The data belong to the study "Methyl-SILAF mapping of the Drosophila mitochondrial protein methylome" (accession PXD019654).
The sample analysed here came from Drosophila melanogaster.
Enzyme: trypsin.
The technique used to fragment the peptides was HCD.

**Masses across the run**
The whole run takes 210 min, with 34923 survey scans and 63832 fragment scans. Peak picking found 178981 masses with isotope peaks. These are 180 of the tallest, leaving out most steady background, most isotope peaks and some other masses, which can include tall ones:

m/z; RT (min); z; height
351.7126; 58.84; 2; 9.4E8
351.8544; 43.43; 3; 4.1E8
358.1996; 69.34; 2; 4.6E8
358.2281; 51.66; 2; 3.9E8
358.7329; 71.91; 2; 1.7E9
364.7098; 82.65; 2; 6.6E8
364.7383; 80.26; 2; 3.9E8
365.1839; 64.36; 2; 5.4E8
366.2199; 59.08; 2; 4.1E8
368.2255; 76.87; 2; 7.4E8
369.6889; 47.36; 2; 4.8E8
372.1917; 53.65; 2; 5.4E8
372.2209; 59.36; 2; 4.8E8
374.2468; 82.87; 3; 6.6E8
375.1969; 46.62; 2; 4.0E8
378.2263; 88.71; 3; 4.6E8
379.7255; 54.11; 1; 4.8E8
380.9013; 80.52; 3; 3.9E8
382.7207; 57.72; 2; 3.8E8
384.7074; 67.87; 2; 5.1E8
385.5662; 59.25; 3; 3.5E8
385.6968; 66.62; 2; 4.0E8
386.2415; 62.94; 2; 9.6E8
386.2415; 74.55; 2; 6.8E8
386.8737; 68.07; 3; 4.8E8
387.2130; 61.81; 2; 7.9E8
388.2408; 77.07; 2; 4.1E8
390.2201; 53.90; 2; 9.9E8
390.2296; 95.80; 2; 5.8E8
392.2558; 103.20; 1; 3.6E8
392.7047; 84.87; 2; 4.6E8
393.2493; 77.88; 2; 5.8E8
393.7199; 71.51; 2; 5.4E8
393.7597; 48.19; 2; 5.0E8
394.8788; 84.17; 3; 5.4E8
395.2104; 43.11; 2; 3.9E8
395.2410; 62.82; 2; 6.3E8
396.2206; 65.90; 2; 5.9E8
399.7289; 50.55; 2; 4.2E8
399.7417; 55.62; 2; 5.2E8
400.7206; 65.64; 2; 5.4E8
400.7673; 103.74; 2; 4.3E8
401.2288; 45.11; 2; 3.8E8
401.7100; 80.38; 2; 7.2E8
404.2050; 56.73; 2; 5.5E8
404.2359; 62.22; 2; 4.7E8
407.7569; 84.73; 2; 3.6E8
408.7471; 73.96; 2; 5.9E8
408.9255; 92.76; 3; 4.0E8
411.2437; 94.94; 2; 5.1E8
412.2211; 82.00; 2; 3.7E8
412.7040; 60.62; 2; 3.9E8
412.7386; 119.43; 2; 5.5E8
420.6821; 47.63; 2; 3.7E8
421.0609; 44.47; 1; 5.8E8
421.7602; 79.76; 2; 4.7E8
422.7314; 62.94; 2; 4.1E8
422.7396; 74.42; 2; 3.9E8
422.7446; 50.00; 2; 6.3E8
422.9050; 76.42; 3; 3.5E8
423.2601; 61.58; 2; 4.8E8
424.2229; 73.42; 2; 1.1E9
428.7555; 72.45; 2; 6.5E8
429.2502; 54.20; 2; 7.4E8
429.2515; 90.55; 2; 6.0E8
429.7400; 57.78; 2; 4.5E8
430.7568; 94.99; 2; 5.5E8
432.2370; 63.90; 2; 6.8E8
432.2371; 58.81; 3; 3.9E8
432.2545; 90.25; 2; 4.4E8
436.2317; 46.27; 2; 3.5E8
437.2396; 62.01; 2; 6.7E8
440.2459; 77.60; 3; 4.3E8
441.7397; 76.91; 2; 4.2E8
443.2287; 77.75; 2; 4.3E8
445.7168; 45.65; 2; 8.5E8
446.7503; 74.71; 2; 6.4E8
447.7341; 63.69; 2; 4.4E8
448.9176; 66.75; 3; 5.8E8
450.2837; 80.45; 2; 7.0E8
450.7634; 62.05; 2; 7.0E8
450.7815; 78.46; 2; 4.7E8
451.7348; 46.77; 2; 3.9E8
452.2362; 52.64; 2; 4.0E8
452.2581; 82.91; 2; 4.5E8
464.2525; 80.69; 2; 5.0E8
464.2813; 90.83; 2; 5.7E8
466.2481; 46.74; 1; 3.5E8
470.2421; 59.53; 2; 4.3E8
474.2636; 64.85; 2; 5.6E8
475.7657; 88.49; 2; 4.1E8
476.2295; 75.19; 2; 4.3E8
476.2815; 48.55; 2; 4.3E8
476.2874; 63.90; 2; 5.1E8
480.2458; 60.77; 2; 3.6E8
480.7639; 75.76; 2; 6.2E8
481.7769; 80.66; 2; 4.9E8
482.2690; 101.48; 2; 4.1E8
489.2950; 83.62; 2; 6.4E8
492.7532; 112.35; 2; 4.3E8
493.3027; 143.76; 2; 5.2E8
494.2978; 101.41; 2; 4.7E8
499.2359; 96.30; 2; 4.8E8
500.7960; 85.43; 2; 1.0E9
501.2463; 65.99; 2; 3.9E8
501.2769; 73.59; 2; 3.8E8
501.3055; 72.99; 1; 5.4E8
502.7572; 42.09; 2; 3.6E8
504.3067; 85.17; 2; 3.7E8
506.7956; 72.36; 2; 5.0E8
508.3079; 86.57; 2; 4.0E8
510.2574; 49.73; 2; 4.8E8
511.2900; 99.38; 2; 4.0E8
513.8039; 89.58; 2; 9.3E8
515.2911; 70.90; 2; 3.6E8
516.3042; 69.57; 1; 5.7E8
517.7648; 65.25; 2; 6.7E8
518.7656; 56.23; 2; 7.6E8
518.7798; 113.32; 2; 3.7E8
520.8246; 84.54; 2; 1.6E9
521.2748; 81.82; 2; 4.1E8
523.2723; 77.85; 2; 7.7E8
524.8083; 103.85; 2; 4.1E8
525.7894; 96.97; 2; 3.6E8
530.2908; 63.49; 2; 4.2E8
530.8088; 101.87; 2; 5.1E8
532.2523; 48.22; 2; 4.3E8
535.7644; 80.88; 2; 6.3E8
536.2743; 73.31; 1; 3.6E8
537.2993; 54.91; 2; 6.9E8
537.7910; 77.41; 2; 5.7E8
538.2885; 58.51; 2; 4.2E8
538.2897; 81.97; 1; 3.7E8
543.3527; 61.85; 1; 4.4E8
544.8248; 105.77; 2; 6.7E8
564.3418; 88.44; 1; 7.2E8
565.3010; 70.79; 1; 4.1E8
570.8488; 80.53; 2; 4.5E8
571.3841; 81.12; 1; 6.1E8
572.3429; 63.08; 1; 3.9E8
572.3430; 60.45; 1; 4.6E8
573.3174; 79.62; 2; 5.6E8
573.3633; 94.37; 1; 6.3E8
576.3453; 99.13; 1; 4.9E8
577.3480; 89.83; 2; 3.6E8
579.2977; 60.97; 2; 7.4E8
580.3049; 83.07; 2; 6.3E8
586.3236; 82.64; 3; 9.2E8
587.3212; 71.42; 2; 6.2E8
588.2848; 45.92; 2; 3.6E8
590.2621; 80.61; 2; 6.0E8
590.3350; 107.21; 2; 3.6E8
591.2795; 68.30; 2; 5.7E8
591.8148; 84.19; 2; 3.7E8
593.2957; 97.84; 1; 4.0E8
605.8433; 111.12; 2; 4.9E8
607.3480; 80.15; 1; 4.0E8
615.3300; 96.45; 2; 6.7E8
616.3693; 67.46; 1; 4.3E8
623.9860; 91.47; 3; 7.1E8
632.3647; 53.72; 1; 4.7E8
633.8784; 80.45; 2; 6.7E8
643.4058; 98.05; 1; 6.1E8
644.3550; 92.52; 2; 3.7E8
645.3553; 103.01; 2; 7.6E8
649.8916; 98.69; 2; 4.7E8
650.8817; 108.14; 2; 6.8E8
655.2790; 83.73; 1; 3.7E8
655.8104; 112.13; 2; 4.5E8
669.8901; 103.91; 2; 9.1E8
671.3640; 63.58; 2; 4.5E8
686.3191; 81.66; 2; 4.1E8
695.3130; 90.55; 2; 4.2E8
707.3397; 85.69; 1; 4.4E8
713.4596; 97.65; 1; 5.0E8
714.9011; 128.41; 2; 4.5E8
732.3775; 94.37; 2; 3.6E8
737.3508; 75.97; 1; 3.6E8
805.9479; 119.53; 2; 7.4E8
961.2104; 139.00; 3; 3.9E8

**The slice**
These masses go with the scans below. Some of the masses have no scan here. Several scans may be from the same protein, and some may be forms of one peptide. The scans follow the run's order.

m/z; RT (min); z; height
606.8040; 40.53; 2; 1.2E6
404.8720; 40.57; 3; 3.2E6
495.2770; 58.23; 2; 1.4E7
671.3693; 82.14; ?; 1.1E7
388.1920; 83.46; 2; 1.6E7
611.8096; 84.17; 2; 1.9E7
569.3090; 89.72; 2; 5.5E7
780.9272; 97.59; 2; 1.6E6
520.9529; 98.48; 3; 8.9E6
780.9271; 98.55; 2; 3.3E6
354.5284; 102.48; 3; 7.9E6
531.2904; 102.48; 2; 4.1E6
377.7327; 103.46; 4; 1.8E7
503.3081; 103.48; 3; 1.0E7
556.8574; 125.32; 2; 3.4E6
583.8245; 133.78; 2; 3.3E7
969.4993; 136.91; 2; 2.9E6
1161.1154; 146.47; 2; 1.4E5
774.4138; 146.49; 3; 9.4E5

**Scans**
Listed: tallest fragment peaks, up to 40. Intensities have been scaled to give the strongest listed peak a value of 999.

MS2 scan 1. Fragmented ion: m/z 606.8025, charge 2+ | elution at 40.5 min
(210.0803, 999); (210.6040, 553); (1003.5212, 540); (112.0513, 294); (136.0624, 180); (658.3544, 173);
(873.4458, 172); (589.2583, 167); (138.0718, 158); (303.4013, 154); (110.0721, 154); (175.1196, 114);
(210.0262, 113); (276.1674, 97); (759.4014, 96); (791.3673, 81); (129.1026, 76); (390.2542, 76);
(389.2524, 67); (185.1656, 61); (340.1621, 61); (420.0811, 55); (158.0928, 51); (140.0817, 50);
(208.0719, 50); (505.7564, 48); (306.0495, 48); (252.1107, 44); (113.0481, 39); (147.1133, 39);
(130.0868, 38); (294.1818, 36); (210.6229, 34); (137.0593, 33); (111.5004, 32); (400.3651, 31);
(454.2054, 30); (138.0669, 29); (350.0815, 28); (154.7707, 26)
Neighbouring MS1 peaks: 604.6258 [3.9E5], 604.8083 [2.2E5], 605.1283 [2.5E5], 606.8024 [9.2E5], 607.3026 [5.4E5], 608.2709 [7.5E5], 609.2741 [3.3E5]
Identified fragments:
mz,ion
110.0721,immonium H
158.0928,y1-NH3
175.1196,y1
276.1674,y2
340.1621,b3
454.2054,b4
505.7564,y9++
658.3544,y6
759.4014,y7
791.3673,b8-NH3
873.4458,y8
Peptide call: TTHNTPGVETR, probability 99%
Protein: LP10114p (CG18858-RA, C3KGK6)

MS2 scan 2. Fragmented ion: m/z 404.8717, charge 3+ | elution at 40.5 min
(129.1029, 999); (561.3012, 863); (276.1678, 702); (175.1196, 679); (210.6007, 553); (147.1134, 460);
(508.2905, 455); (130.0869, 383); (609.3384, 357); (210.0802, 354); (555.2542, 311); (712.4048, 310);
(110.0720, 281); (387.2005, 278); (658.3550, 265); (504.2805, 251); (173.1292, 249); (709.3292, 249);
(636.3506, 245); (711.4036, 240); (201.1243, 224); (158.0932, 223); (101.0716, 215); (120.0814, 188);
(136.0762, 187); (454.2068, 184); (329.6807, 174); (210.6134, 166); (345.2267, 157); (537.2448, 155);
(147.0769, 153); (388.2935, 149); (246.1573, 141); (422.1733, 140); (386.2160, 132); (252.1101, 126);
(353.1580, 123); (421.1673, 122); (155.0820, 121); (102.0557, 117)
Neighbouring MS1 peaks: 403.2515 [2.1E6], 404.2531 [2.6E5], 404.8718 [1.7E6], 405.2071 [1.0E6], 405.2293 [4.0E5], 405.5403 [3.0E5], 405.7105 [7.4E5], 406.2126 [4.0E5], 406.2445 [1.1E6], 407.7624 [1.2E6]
Same neutral mass as scan 1, in a different charge state and at about the same time. Shared peaks include scan 1's b4, y1, y2 and y6.
Identified fragments:
mz,ion
102.0557,immonium E
110.0720,immonium H
158.0932,y1-NH3
175.1196,y1
276.1678,y2
329.6807,y6++
353.1580,int. THN
387.2005,y3-H2O
454.2068,b4
504.2805,y4
537.2448,b5-H2O
555.2542,b5
561.3012,y5
658.3550,y6
709.3292,b7
Peptide call: TTHNTPGVETR, probability 99%
Protein: LP10114p (CG18858-RA, C3KGK6)

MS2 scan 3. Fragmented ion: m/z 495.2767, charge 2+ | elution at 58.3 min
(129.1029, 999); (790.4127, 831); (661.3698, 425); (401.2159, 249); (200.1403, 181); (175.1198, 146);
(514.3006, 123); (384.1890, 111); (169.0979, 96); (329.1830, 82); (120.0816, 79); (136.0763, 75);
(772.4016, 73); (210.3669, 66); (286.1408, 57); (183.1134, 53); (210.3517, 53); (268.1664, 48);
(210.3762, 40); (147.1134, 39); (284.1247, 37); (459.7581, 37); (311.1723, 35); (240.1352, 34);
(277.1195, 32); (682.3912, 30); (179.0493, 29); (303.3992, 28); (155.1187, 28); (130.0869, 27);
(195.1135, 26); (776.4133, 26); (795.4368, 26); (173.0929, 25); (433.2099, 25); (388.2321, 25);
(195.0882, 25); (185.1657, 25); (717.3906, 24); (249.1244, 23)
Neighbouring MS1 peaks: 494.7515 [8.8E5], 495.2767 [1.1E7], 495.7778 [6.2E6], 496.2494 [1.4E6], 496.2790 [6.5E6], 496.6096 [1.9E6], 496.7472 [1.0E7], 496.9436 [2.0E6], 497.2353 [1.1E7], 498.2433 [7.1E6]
Identified fragments:
mz,ion
120.0816,immonium F
175.1198,y1
183.1134,b2-NH3
200.1403,b2
249.1244,int. EF-CO
277.1195,int. EF
311.1723,b3-H2O
329.1830,b3
384.1890,y3-NH3
401.2159,y3
459.7581,y7++
514.3006,y4
661.3698,y5
772.4016,y6-H2O
790.4127,y6
Peptide call: AKEFIPER, probability 99%
Protein: Probable cytochrome P450 12c1, mitochondrial (Cyp12c1, Q9VVR9)

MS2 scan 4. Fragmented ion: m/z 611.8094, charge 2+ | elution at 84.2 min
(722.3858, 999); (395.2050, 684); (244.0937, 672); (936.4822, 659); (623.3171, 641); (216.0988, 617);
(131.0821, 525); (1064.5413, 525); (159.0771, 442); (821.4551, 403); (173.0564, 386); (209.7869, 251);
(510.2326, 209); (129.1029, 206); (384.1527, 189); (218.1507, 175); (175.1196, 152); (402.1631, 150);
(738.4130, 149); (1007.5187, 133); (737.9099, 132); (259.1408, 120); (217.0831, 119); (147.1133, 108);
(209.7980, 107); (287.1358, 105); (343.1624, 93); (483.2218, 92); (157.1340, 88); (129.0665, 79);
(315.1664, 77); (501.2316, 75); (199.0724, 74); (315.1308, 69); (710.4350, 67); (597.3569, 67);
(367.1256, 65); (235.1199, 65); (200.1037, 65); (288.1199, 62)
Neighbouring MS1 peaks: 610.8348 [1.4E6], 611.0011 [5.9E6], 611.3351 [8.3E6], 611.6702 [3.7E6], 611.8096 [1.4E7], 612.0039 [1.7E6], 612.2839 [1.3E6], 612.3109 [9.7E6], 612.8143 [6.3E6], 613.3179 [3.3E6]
Identified fragments:
mz,ion
129.0665,int. AG
131.0821,a2
159.0771,b2
173.0564,int. DG
175.1196,y1
200.1037,int. AGA
216.0988,b3
244.0937,int. GAD
259.1408,a4
287.1358,b4
315.1308,int. AGAD
343.1624,int. GADV
384.1527,b5-H2O
395.2050,y3
402.1631,b5
483.2218,b6-H2O
501.2316,b6
510.2326,y4
623.3171,y5
722.3858,y6
821.4551,y7
936.4822,y8
1007.5187,y9
1064.5413,y10
Peptide call: SAGADVVLDGYR, probability 99%
Protein: Probable cytochrome P450 12c1, mitochondrial (Cyp12c1, Q9VVR9)

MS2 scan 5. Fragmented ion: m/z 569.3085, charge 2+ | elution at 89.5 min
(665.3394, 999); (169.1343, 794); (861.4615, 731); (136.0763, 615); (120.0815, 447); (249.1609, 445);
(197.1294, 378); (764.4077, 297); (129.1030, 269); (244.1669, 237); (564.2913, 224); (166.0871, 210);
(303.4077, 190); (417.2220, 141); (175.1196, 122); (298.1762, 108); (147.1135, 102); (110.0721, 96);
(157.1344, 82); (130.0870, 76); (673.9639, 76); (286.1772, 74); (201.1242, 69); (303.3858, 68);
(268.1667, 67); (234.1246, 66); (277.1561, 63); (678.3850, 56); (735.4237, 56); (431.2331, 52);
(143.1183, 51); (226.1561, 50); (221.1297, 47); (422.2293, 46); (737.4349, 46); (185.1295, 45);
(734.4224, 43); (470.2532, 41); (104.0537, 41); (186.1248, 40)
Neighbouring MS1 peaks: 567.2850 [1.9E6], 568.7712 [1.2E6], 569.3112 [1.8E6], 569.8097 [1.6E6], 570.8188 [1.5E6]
Identified fragments:
mz,ion
120.0815,immonium F
136.0763,immonium Y
169.1343,int. PV-CO
175.1196,y1
197.1294,int. PV
201.1242,int. VT
249.1609,a2
277.1561,b2
298.1762,int. PVT
417.2220,y4
422.2293,y8-H2O++
431.2331,y8++
564.2913,y5
665.3394,y6
764.4077,y7
861.4615,y8
Peptide call: LYPVTFGNAR, probability 99%
Protein: Probable cytochrome P450 12c1, mitochondrial (Cyp12c1, Q9VVR9)

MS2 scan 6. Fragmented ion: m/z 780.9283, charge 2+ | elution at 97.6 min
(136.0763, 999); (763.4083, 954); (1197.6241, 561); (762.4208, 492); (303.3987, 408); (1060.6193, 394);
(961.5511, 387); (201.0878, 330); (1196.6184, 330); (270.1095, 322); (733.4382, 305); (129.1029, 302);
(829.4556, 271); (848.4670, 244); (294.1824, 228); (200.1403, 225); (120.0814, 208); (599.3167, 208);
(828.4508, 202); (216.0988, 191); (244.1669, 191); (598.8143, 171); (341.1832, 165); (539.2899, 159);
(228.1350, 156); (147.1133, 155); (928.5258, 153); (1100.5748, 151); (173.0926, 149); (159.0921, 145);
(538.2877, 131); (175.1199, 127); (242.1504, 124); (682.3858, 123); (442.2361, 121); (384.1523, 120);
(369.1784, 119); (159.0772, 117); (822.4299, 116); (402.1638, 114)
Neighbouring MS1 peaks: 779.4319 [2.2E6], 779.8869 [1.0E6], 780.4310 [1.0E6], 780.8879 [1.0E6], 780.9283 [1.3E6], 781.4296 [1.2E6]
Relative to scan 4, this peptide measures about 338.24 Da heavier. The peaks in common include scan 4's b2, b3 and b5. Moved by the same mass: that scan's y3 to 733.4382 (y6 here), y4 to 848.4670 (y7 here), y5 to 961.5511 (y8 here), y6 to 1060.6193 (y9 here).
Identified fragments:
mz,ion
129.1029,y1-H2O
136.0763,immonium Y
147.1133,y1
159.0772,b2
216.0988,b3
244.1669,y2
384.1523,b5-H2O
402.1638,b5
733.4382,y6
848.4670,y7
961.5511,y8
1060.6193,y9
Peptide call: SAGADVVLDGYRIPK, probability 99%
Protein: Probable cytochrome P450 12c1, mitochondrial (Cyp12c1, Q9VVR9)

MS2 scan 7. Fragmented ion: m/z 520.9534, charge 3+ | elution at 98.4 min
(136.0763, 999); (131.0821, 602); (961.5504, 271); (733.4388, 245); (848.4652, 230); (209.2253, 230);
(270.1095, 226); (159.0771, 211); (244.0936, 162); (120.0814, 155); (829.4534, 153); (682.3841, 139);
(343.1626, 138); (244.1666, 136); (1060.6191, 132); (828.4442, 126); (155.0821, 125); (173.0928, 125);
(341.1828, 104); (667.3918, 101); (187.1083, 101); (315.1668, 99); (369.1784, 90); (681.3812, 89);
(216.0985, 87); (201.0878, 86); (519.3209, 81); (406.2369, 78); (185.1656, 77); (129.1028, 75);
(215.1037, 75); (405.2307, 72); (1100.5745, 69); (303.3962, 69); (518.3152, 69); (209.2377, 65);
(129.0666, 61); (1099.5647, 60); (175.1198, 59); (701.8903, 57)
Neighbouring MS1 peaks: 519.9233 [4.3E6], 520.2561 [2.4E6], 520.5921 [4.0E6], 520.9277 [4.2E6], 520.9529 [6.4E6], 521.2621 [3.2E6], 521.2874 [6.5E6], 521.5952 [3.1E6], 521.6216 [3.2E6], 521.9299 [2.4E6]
The same neutral mass as scan 6, at another charge. Shared peaks include scan 6's b2, b3, y2, y6, y7, y8 and y9.
Identified fragments:
mz,ion
129.0666,int. AG
129.1028,y1-H2O
131.0821,a2
136.0763,immonium Y
159.0771,b2
187.1083,int. DV-CO
215.1037,int. DV
216.0985,b3
244.0936,int. GAD
244.1666,y2
343.1626,int. GADV
701.8903,y13++
733.4388,y6
848.4652,y7
961.5504,y8
1060.6191,y9
Peptide call: SAGADVVLDGYRIPK, probability 99%
Protein: Probable cytochrome P450 12c1, mitochondrial (Cyp12c1, Q9VVR9)

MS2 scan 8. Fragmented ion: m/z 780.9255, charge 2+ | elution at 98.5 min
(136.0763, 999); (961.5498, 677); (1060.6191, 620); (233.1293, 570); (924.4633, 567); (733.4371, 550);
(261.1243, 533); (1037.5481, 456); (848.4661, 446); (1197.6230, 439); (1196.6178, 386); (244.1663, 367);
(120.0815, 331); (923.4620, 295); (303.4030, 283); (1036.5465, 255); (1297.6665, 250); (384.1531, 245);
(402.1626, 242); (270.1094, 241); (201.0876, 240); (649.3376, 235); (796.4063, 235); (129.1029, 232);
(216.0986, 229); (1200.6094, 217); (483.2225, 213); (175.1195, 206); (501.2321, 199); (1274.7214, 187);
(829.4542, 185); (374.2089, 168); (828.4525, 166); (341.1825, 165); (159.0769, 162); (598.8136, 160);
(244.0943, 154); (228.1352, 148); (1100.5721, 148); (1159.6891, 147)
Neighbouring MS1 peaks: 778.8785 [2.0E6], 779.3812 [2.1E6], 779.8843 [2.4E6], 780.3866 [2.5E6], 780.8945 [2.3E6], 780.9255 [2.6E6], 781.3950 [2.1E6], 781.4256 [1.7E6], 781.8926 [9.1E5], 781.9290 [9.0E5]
Same neutral mass as scan 7, in a different charge state and at about the same time. Shared peaks include scan 7's b2, b3, y2, y6, y7, y8 and y9.
Identified fragments:
mz,ion
129.1029,y1-H2O
136.0763,immonium Y
159.0769,b2
216.0986,b3
244.0943,int. GAD
244.1663,y2
384.1531,b5-H2O
402.1626,b5
483.2225,b6-H2O
501.2321,b6
733.4371,y6
848.4661,y7
961.5498,y8
1060.6191,y9
1159.6891,y10
1274.7214,y11
Peptide call: SAGADVVLDGYRIPK, probability 99%
Protein: Probable cytochrome P450 12c1, mitochondrial (Cyp12c1, Q9VVR9)

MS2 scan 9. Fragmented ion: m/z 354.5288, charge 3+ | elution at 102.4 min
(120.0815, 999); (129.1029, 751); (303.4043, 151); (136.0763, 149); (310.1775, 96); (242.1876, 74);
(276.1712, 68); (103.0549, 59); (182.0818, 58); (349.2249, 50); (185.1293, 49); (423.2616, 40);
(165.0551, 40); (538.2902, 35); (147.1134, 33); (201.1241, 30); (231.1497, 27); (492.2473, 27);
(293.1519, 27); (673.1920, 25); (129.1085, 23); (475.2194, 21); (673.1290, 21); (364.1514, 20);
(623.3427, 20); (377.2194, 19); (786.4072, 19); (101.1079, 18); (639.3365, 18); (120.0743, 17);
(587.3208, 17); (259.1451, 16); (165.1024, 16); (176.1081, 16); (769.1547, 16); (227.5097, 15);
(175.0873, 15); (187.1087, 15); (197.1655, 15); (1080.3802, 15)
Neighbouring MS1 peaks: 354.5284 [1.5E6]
Identified fragments:
mz,ion
101.1079,immonium K
120.0815,immonium F
136.0763,immonium Y
182.0818,y1
242.1876,int. LK
259.1451,b2-NH3
276.1712,b2
293.1519,y2-NH3
310.1775,y2
364.1514,int. FTD
377.2194,int. KFT
423.2616,y3
492.2473,int. KFTD
538.2902,y4
639.3365,y5
786.4072,y6
Peptide call: FKFTDLKY, probability 98%
Protein: Probable cytochrome P450 12c1, mitochondrial (Cyp12c1, Q9VVR9)

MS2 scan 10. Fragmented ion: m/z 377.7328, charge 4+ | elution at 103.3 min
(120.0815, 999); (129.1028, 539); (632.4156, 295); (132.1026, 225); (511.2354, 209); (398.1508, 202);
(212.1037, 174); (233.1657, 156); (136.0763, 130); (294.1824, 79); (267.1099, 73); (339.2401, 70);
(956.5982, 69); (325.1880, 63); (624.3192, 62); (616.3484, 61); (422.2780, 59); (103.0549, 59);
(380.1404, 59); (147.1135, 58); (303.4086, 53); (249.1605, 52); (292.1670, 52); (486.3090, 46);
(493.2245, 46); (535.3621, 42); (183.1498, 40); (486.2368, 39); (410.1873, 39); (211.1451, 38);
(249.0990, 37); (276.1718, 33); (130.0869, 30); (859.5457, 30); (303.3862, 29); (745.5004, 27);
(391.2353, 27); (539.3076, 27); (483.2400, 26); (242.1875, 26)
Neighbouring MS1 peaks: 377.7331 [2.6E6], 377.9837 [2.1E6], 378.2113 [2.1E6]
Identified fragments:
mz,ion
120.0815,immonium F
129.1028,y1-H2O
130.0869,y1-NH3
136.0763,immonium Y
147.1135,y1
183.1498,int. IP-CO
211.1451,int. IP
212.1037,int. PN
233.1657,a2
242.1875,int. LK
276.1718,y2-H2O
292.1670,int. YK
294.1824,y2
325.1880,b5++
339.2401,int. PLK
422.2780,y3
486.3090,int. PLKF
535.3621,y4
632.4156,y5
745.5004,y6
859.5457,y7
956.5982,y8
Peptide call: FLYKPNIPLKFK, probability 99%
Protein: Probable cytochrome P450 12c1, mitochondrial (Cyp12c1, Q9VVR9)

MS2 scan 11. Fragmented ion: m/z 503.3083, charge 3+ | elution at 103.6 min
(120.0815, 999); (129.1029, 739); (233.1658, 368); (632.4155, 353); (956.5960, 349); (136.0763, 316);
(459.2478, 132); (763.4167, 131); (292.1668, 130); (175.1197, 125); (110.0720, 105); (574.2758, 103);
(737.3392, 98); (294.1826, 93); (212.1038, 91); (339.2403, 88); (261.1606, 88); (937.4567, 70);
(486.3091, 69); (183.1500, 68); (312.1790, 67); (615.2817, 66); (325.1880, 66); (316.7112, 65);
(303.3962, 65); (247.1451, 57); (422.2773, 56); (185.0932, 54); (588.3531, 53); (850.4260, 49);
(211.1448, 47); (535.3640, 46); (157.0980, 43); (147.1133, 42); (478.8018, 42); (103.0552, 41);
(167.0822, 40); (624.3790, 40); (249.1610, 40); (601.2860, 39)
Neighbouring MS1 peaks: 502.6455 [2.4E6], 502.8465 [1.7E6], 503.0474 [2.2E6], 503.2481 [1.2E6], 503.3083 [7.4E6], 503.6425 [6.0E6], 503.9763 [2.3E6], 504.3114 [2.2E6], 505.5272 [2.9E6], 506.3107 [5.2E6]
The same neutral mass as scan 10, at another charge and at about the same time. The peaks in common include that scan's b5++, y1, y2, y3, y4, y5 and y8.
Identified fragments:
mz,ion
120.0815,immonium F
129.1029,y1-H2O
136.0763,immonium Y
147.1133,y1
183.1500,int. IP-CO
211.1448,int. IP
212.1038,int. PN
233.1658,a2
261.1606,b2
292.1668,int. YK
294.1826,y2
316.7112,y5++
325.1880,b5++
339.2403,int. PLK
422.2773,y3
478.8018,y8++
486.3091,int. PLKF
535.3640,y4
624.3790,y10++
632.4155,y5
763.4167,b6
956.5960,y8
Peptide call: FLYKPNIPLKFK, probability 99%
Protein: Probable cytochrome P450 12c1, mitochondrial (Cyp12c1, Q9VVR9)

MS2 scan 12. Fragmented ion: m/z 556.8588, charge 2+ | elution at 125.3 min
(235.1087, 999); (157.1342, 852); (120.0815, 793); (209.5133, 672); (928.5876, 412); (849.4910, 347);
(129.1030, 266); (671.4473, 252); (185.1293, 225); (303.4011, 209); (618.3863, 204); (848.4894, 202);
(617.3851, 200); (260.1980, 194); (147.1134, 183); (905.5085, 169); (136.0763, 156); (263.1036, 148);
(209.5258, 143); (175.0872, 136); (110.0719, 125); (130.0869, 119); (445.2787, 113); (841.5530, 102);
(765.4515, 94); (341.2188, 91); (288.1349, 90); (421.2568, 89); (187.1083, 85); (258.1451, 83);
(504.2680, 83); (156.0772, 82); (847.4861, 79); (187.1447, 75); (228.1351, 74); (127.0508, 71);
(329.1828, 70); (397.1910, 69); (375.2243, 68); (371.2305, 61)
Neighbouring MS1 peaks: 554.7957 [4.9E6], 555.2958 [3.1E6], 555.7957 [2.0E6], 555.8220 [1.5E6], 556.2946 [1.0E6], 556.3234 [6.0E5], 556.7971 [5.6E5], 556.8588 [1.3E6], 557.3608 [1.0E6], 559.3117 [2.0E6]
Identified fragments:
mz,ion
129.1030,y1-H2O
130.0869,y1-NH3
147.1134,y1
157.1342,a2
185.1293,b2
258.1451,int. ISG
329.1828,b4
341.2188,int. LLN
371.2305,int. ISGI
445.2787,y4
671.4473,y6
765.4515,b8-NH3
841.5530,y8
928.5876,y9
Peptide call: AISGILLNLAK, probability 99%
Protein: Probable cytochrome P450 12c1, mitochondrial (Cyp12c1, Q9VVR9)

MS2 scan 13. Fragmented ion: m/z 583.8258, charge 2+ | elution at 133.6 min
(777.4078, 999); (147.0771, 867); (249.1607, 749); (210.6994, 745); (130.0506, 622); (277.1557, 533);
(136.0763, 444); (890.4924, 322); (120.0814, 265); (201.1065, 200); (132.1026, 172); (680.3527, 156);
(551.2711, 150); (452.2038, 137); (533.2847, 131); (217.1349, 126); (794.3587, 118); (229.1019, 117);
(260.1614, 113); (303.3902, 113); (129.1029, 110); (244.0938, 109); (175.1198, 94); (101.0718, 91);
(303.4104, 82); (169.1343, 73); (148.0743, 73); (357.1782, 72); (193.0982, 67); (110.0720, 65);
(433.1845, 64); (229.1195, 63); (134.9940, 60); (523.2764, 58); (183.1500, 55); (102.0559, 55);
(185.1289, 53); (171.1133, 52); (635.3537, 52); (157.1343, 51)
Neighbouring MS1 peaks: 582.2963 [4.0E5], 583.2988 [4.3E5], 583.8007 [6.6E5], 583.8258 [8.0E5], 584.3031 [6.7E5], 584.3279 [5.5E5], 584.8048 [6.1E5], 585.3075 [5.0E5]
Identified fragments:
mz,ion
120.0814,immonium F
136.0763,immonium Y
175.1198,y1
249.1607,a2
277.1557,b2
533.2847,y5
680.3527,y6
777.4078,y7
890.4924,y8
Peptide call: IYLPFGFGPR, probability 99%
Protein: Probable cytochrome P450 12c1, mitochondrial (Cyp12c1, Q9VVR9)

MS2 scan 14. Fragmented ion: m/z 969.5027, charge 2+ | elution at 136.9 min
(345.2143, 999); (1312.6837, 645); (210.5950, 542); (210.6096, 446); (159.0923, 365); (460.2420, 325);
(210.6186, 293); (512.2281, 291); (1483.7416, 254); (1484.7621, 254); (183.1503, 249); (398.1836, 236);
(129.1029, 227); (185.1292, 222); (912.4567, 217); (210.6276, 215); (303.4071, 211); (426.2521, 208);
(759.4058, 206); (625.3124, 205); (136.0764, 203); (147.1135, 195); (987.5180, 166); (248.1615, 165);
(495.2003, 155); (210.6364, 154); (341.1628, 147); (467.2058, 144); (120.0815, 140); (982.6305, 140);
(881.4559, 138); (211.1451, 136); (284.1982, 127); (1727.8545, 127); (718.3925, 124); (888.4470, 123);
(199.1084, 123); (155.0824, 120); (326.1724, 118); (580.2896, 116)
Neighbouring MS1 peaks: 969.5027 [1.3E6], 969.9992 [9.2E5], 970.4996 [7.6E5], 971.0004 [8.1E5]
Identified fragments:
mz,ion
129.1029,y1-H2O
147.1135,y1
155.0824,int. PG
159.0923,immonium W
183.1503,a2
199.1084,int. PT
211.1451,b2
248.1615,y2
326.1724,int. PEV
341.1628,int. PGW
345.2143,y3
398.1836,int. PGWG
460.2420,y4
512.2281,int. PGWGN
625.3124,b6
759.4058,y6
888.4470,y7
912.4567,y16++
987.5180,y8
1312.6837,y11
1483.7416,y13
Peptide call: IPGWGNPEVVEWIDPTK with an M+1 precursor, probability 99%
Protein: LP10114p (CG18858-RA, C3KGK6)

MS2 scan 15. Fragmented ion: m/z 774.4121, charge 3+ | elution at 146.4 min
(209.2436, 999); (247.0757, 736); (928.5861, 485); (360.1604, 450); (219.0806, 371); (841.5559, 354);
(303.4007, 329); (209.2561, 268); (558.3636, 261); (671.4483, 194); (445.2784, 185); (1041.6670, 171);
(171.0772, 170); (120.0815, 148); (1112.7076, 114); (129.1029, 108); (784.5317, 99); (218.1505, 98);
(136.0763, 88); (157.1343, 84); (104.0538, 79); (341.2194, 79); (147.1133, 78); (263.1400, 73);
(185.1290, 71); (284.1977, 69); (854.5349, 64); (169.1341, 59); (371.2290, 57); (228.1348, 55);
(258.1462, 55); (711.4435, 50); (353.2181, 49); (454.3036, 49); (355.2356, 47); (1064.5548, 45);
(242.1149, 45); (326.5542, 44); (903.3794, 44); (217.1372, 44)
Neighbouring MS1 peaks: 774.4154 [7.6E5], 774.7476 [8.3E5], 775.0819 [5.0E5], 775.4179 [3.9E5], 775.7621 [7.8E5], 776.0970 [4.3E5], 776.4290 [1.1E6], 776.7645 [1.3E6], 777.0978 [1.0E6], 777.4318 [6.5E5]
Relative to scan 12, the neutral mass is about 1208.51 Da heavier. Shared peaks include scan 12's y1, y4, y6, y8 and y9.
Identified fragments:
mz,ion
104.0538,immonium M
129.1029,y1-H2O
147.1133,y1
157.1343,int. AI-CO
185.1290,int. AI
218.1505,y2
219.0806,a2
228.1348,int. LN
247.0757,b2
258.1462,int. ISG
284.1977,int. GIL
341.2194,int. LLN
360.1604,b3
371.2290,int. ISGI
445.2784,y4
454.3036,int. ILLN
558.3636,y5
671.4483,y6
784.5317,y7
841.5559,y8
928.5861,y9
1041.6670,y10
1112.7076,y11
Peptide call: DMLMGGVDTTSTAISGILLNLAK, probability 99%
Protein: Probable cytochrome P450 12c1, mitochondrial (Cyp12c1, Q9VVR9)

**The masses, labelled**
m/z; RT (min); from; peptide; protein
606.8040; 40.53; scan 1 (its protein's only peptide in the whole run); TTHNTPGVETR; LP10114p (C3KGK6) (rests on one peptide)
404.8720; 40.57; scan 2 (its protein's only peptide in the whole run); TTHNTPGVETR; LP10114p (C3KGK6) (rests on one peptide)
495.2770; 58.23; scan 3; AKEFIPER; Cyp12c1
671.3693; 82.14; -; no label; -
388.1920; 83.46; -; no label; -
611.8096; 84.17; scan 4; SAGADVVLDGYR; Cyp12c1
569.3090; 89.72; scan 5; LYPVTFGNAR; Cyp12c1
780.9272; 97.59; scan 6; SAGADVVLDGYRIPK; Cyp12c1
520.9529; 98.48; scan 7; SAGADVVLDGYRIPK; Cyp12c1
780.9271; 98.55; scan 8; SAGADVVLDGYRIPK; Cyp12c1
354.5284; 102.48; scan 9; FKFTDLKY; Cyp12c1
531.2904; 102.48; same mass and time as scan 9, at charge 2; FKFTDLKY; Cyp12c1
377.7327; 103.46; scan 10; FLYKPNIPLKFK; Cyp12c1
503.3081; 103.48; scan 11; FLYKPNIPLKFK; Cyp12c1
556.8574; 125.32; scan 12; AISGILLNLAK; Cyp12c1
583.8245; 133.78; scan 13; IYLPFGFGPR; Cyp12c1
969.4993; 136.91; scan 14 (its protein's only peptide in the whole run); IPGWGNPEVVEWIDPTK with an M+1 precursor; LP10114p (C3KGK6) (rests on one peptide)
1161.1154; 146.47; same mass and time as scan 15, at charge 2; DMLMGGVDTTSTAISGILLNLAK; Cyp12c1
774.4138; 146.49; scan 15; DMLMGGVDTTSTAISGILLNLAK; Cyp12c1

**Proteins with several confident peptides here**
- Scans 1, 2 and 14: 2 peptides of LP10114p (CG18858-RA, C3KGK6). These scans cover residues 116-143 of its 427 residues.
- Scans 3, 4, 5, 6, 7, 8, 9, 10, 11, 12, 13 and 15: 9 peptides of Probable cytochrome P450 12c1, mitochondrial (Cyp12c1, Q9VVR9). These scans cover residues 319-341, 385-409, 430-437, 459-468 and 507-524 of its 524 residues.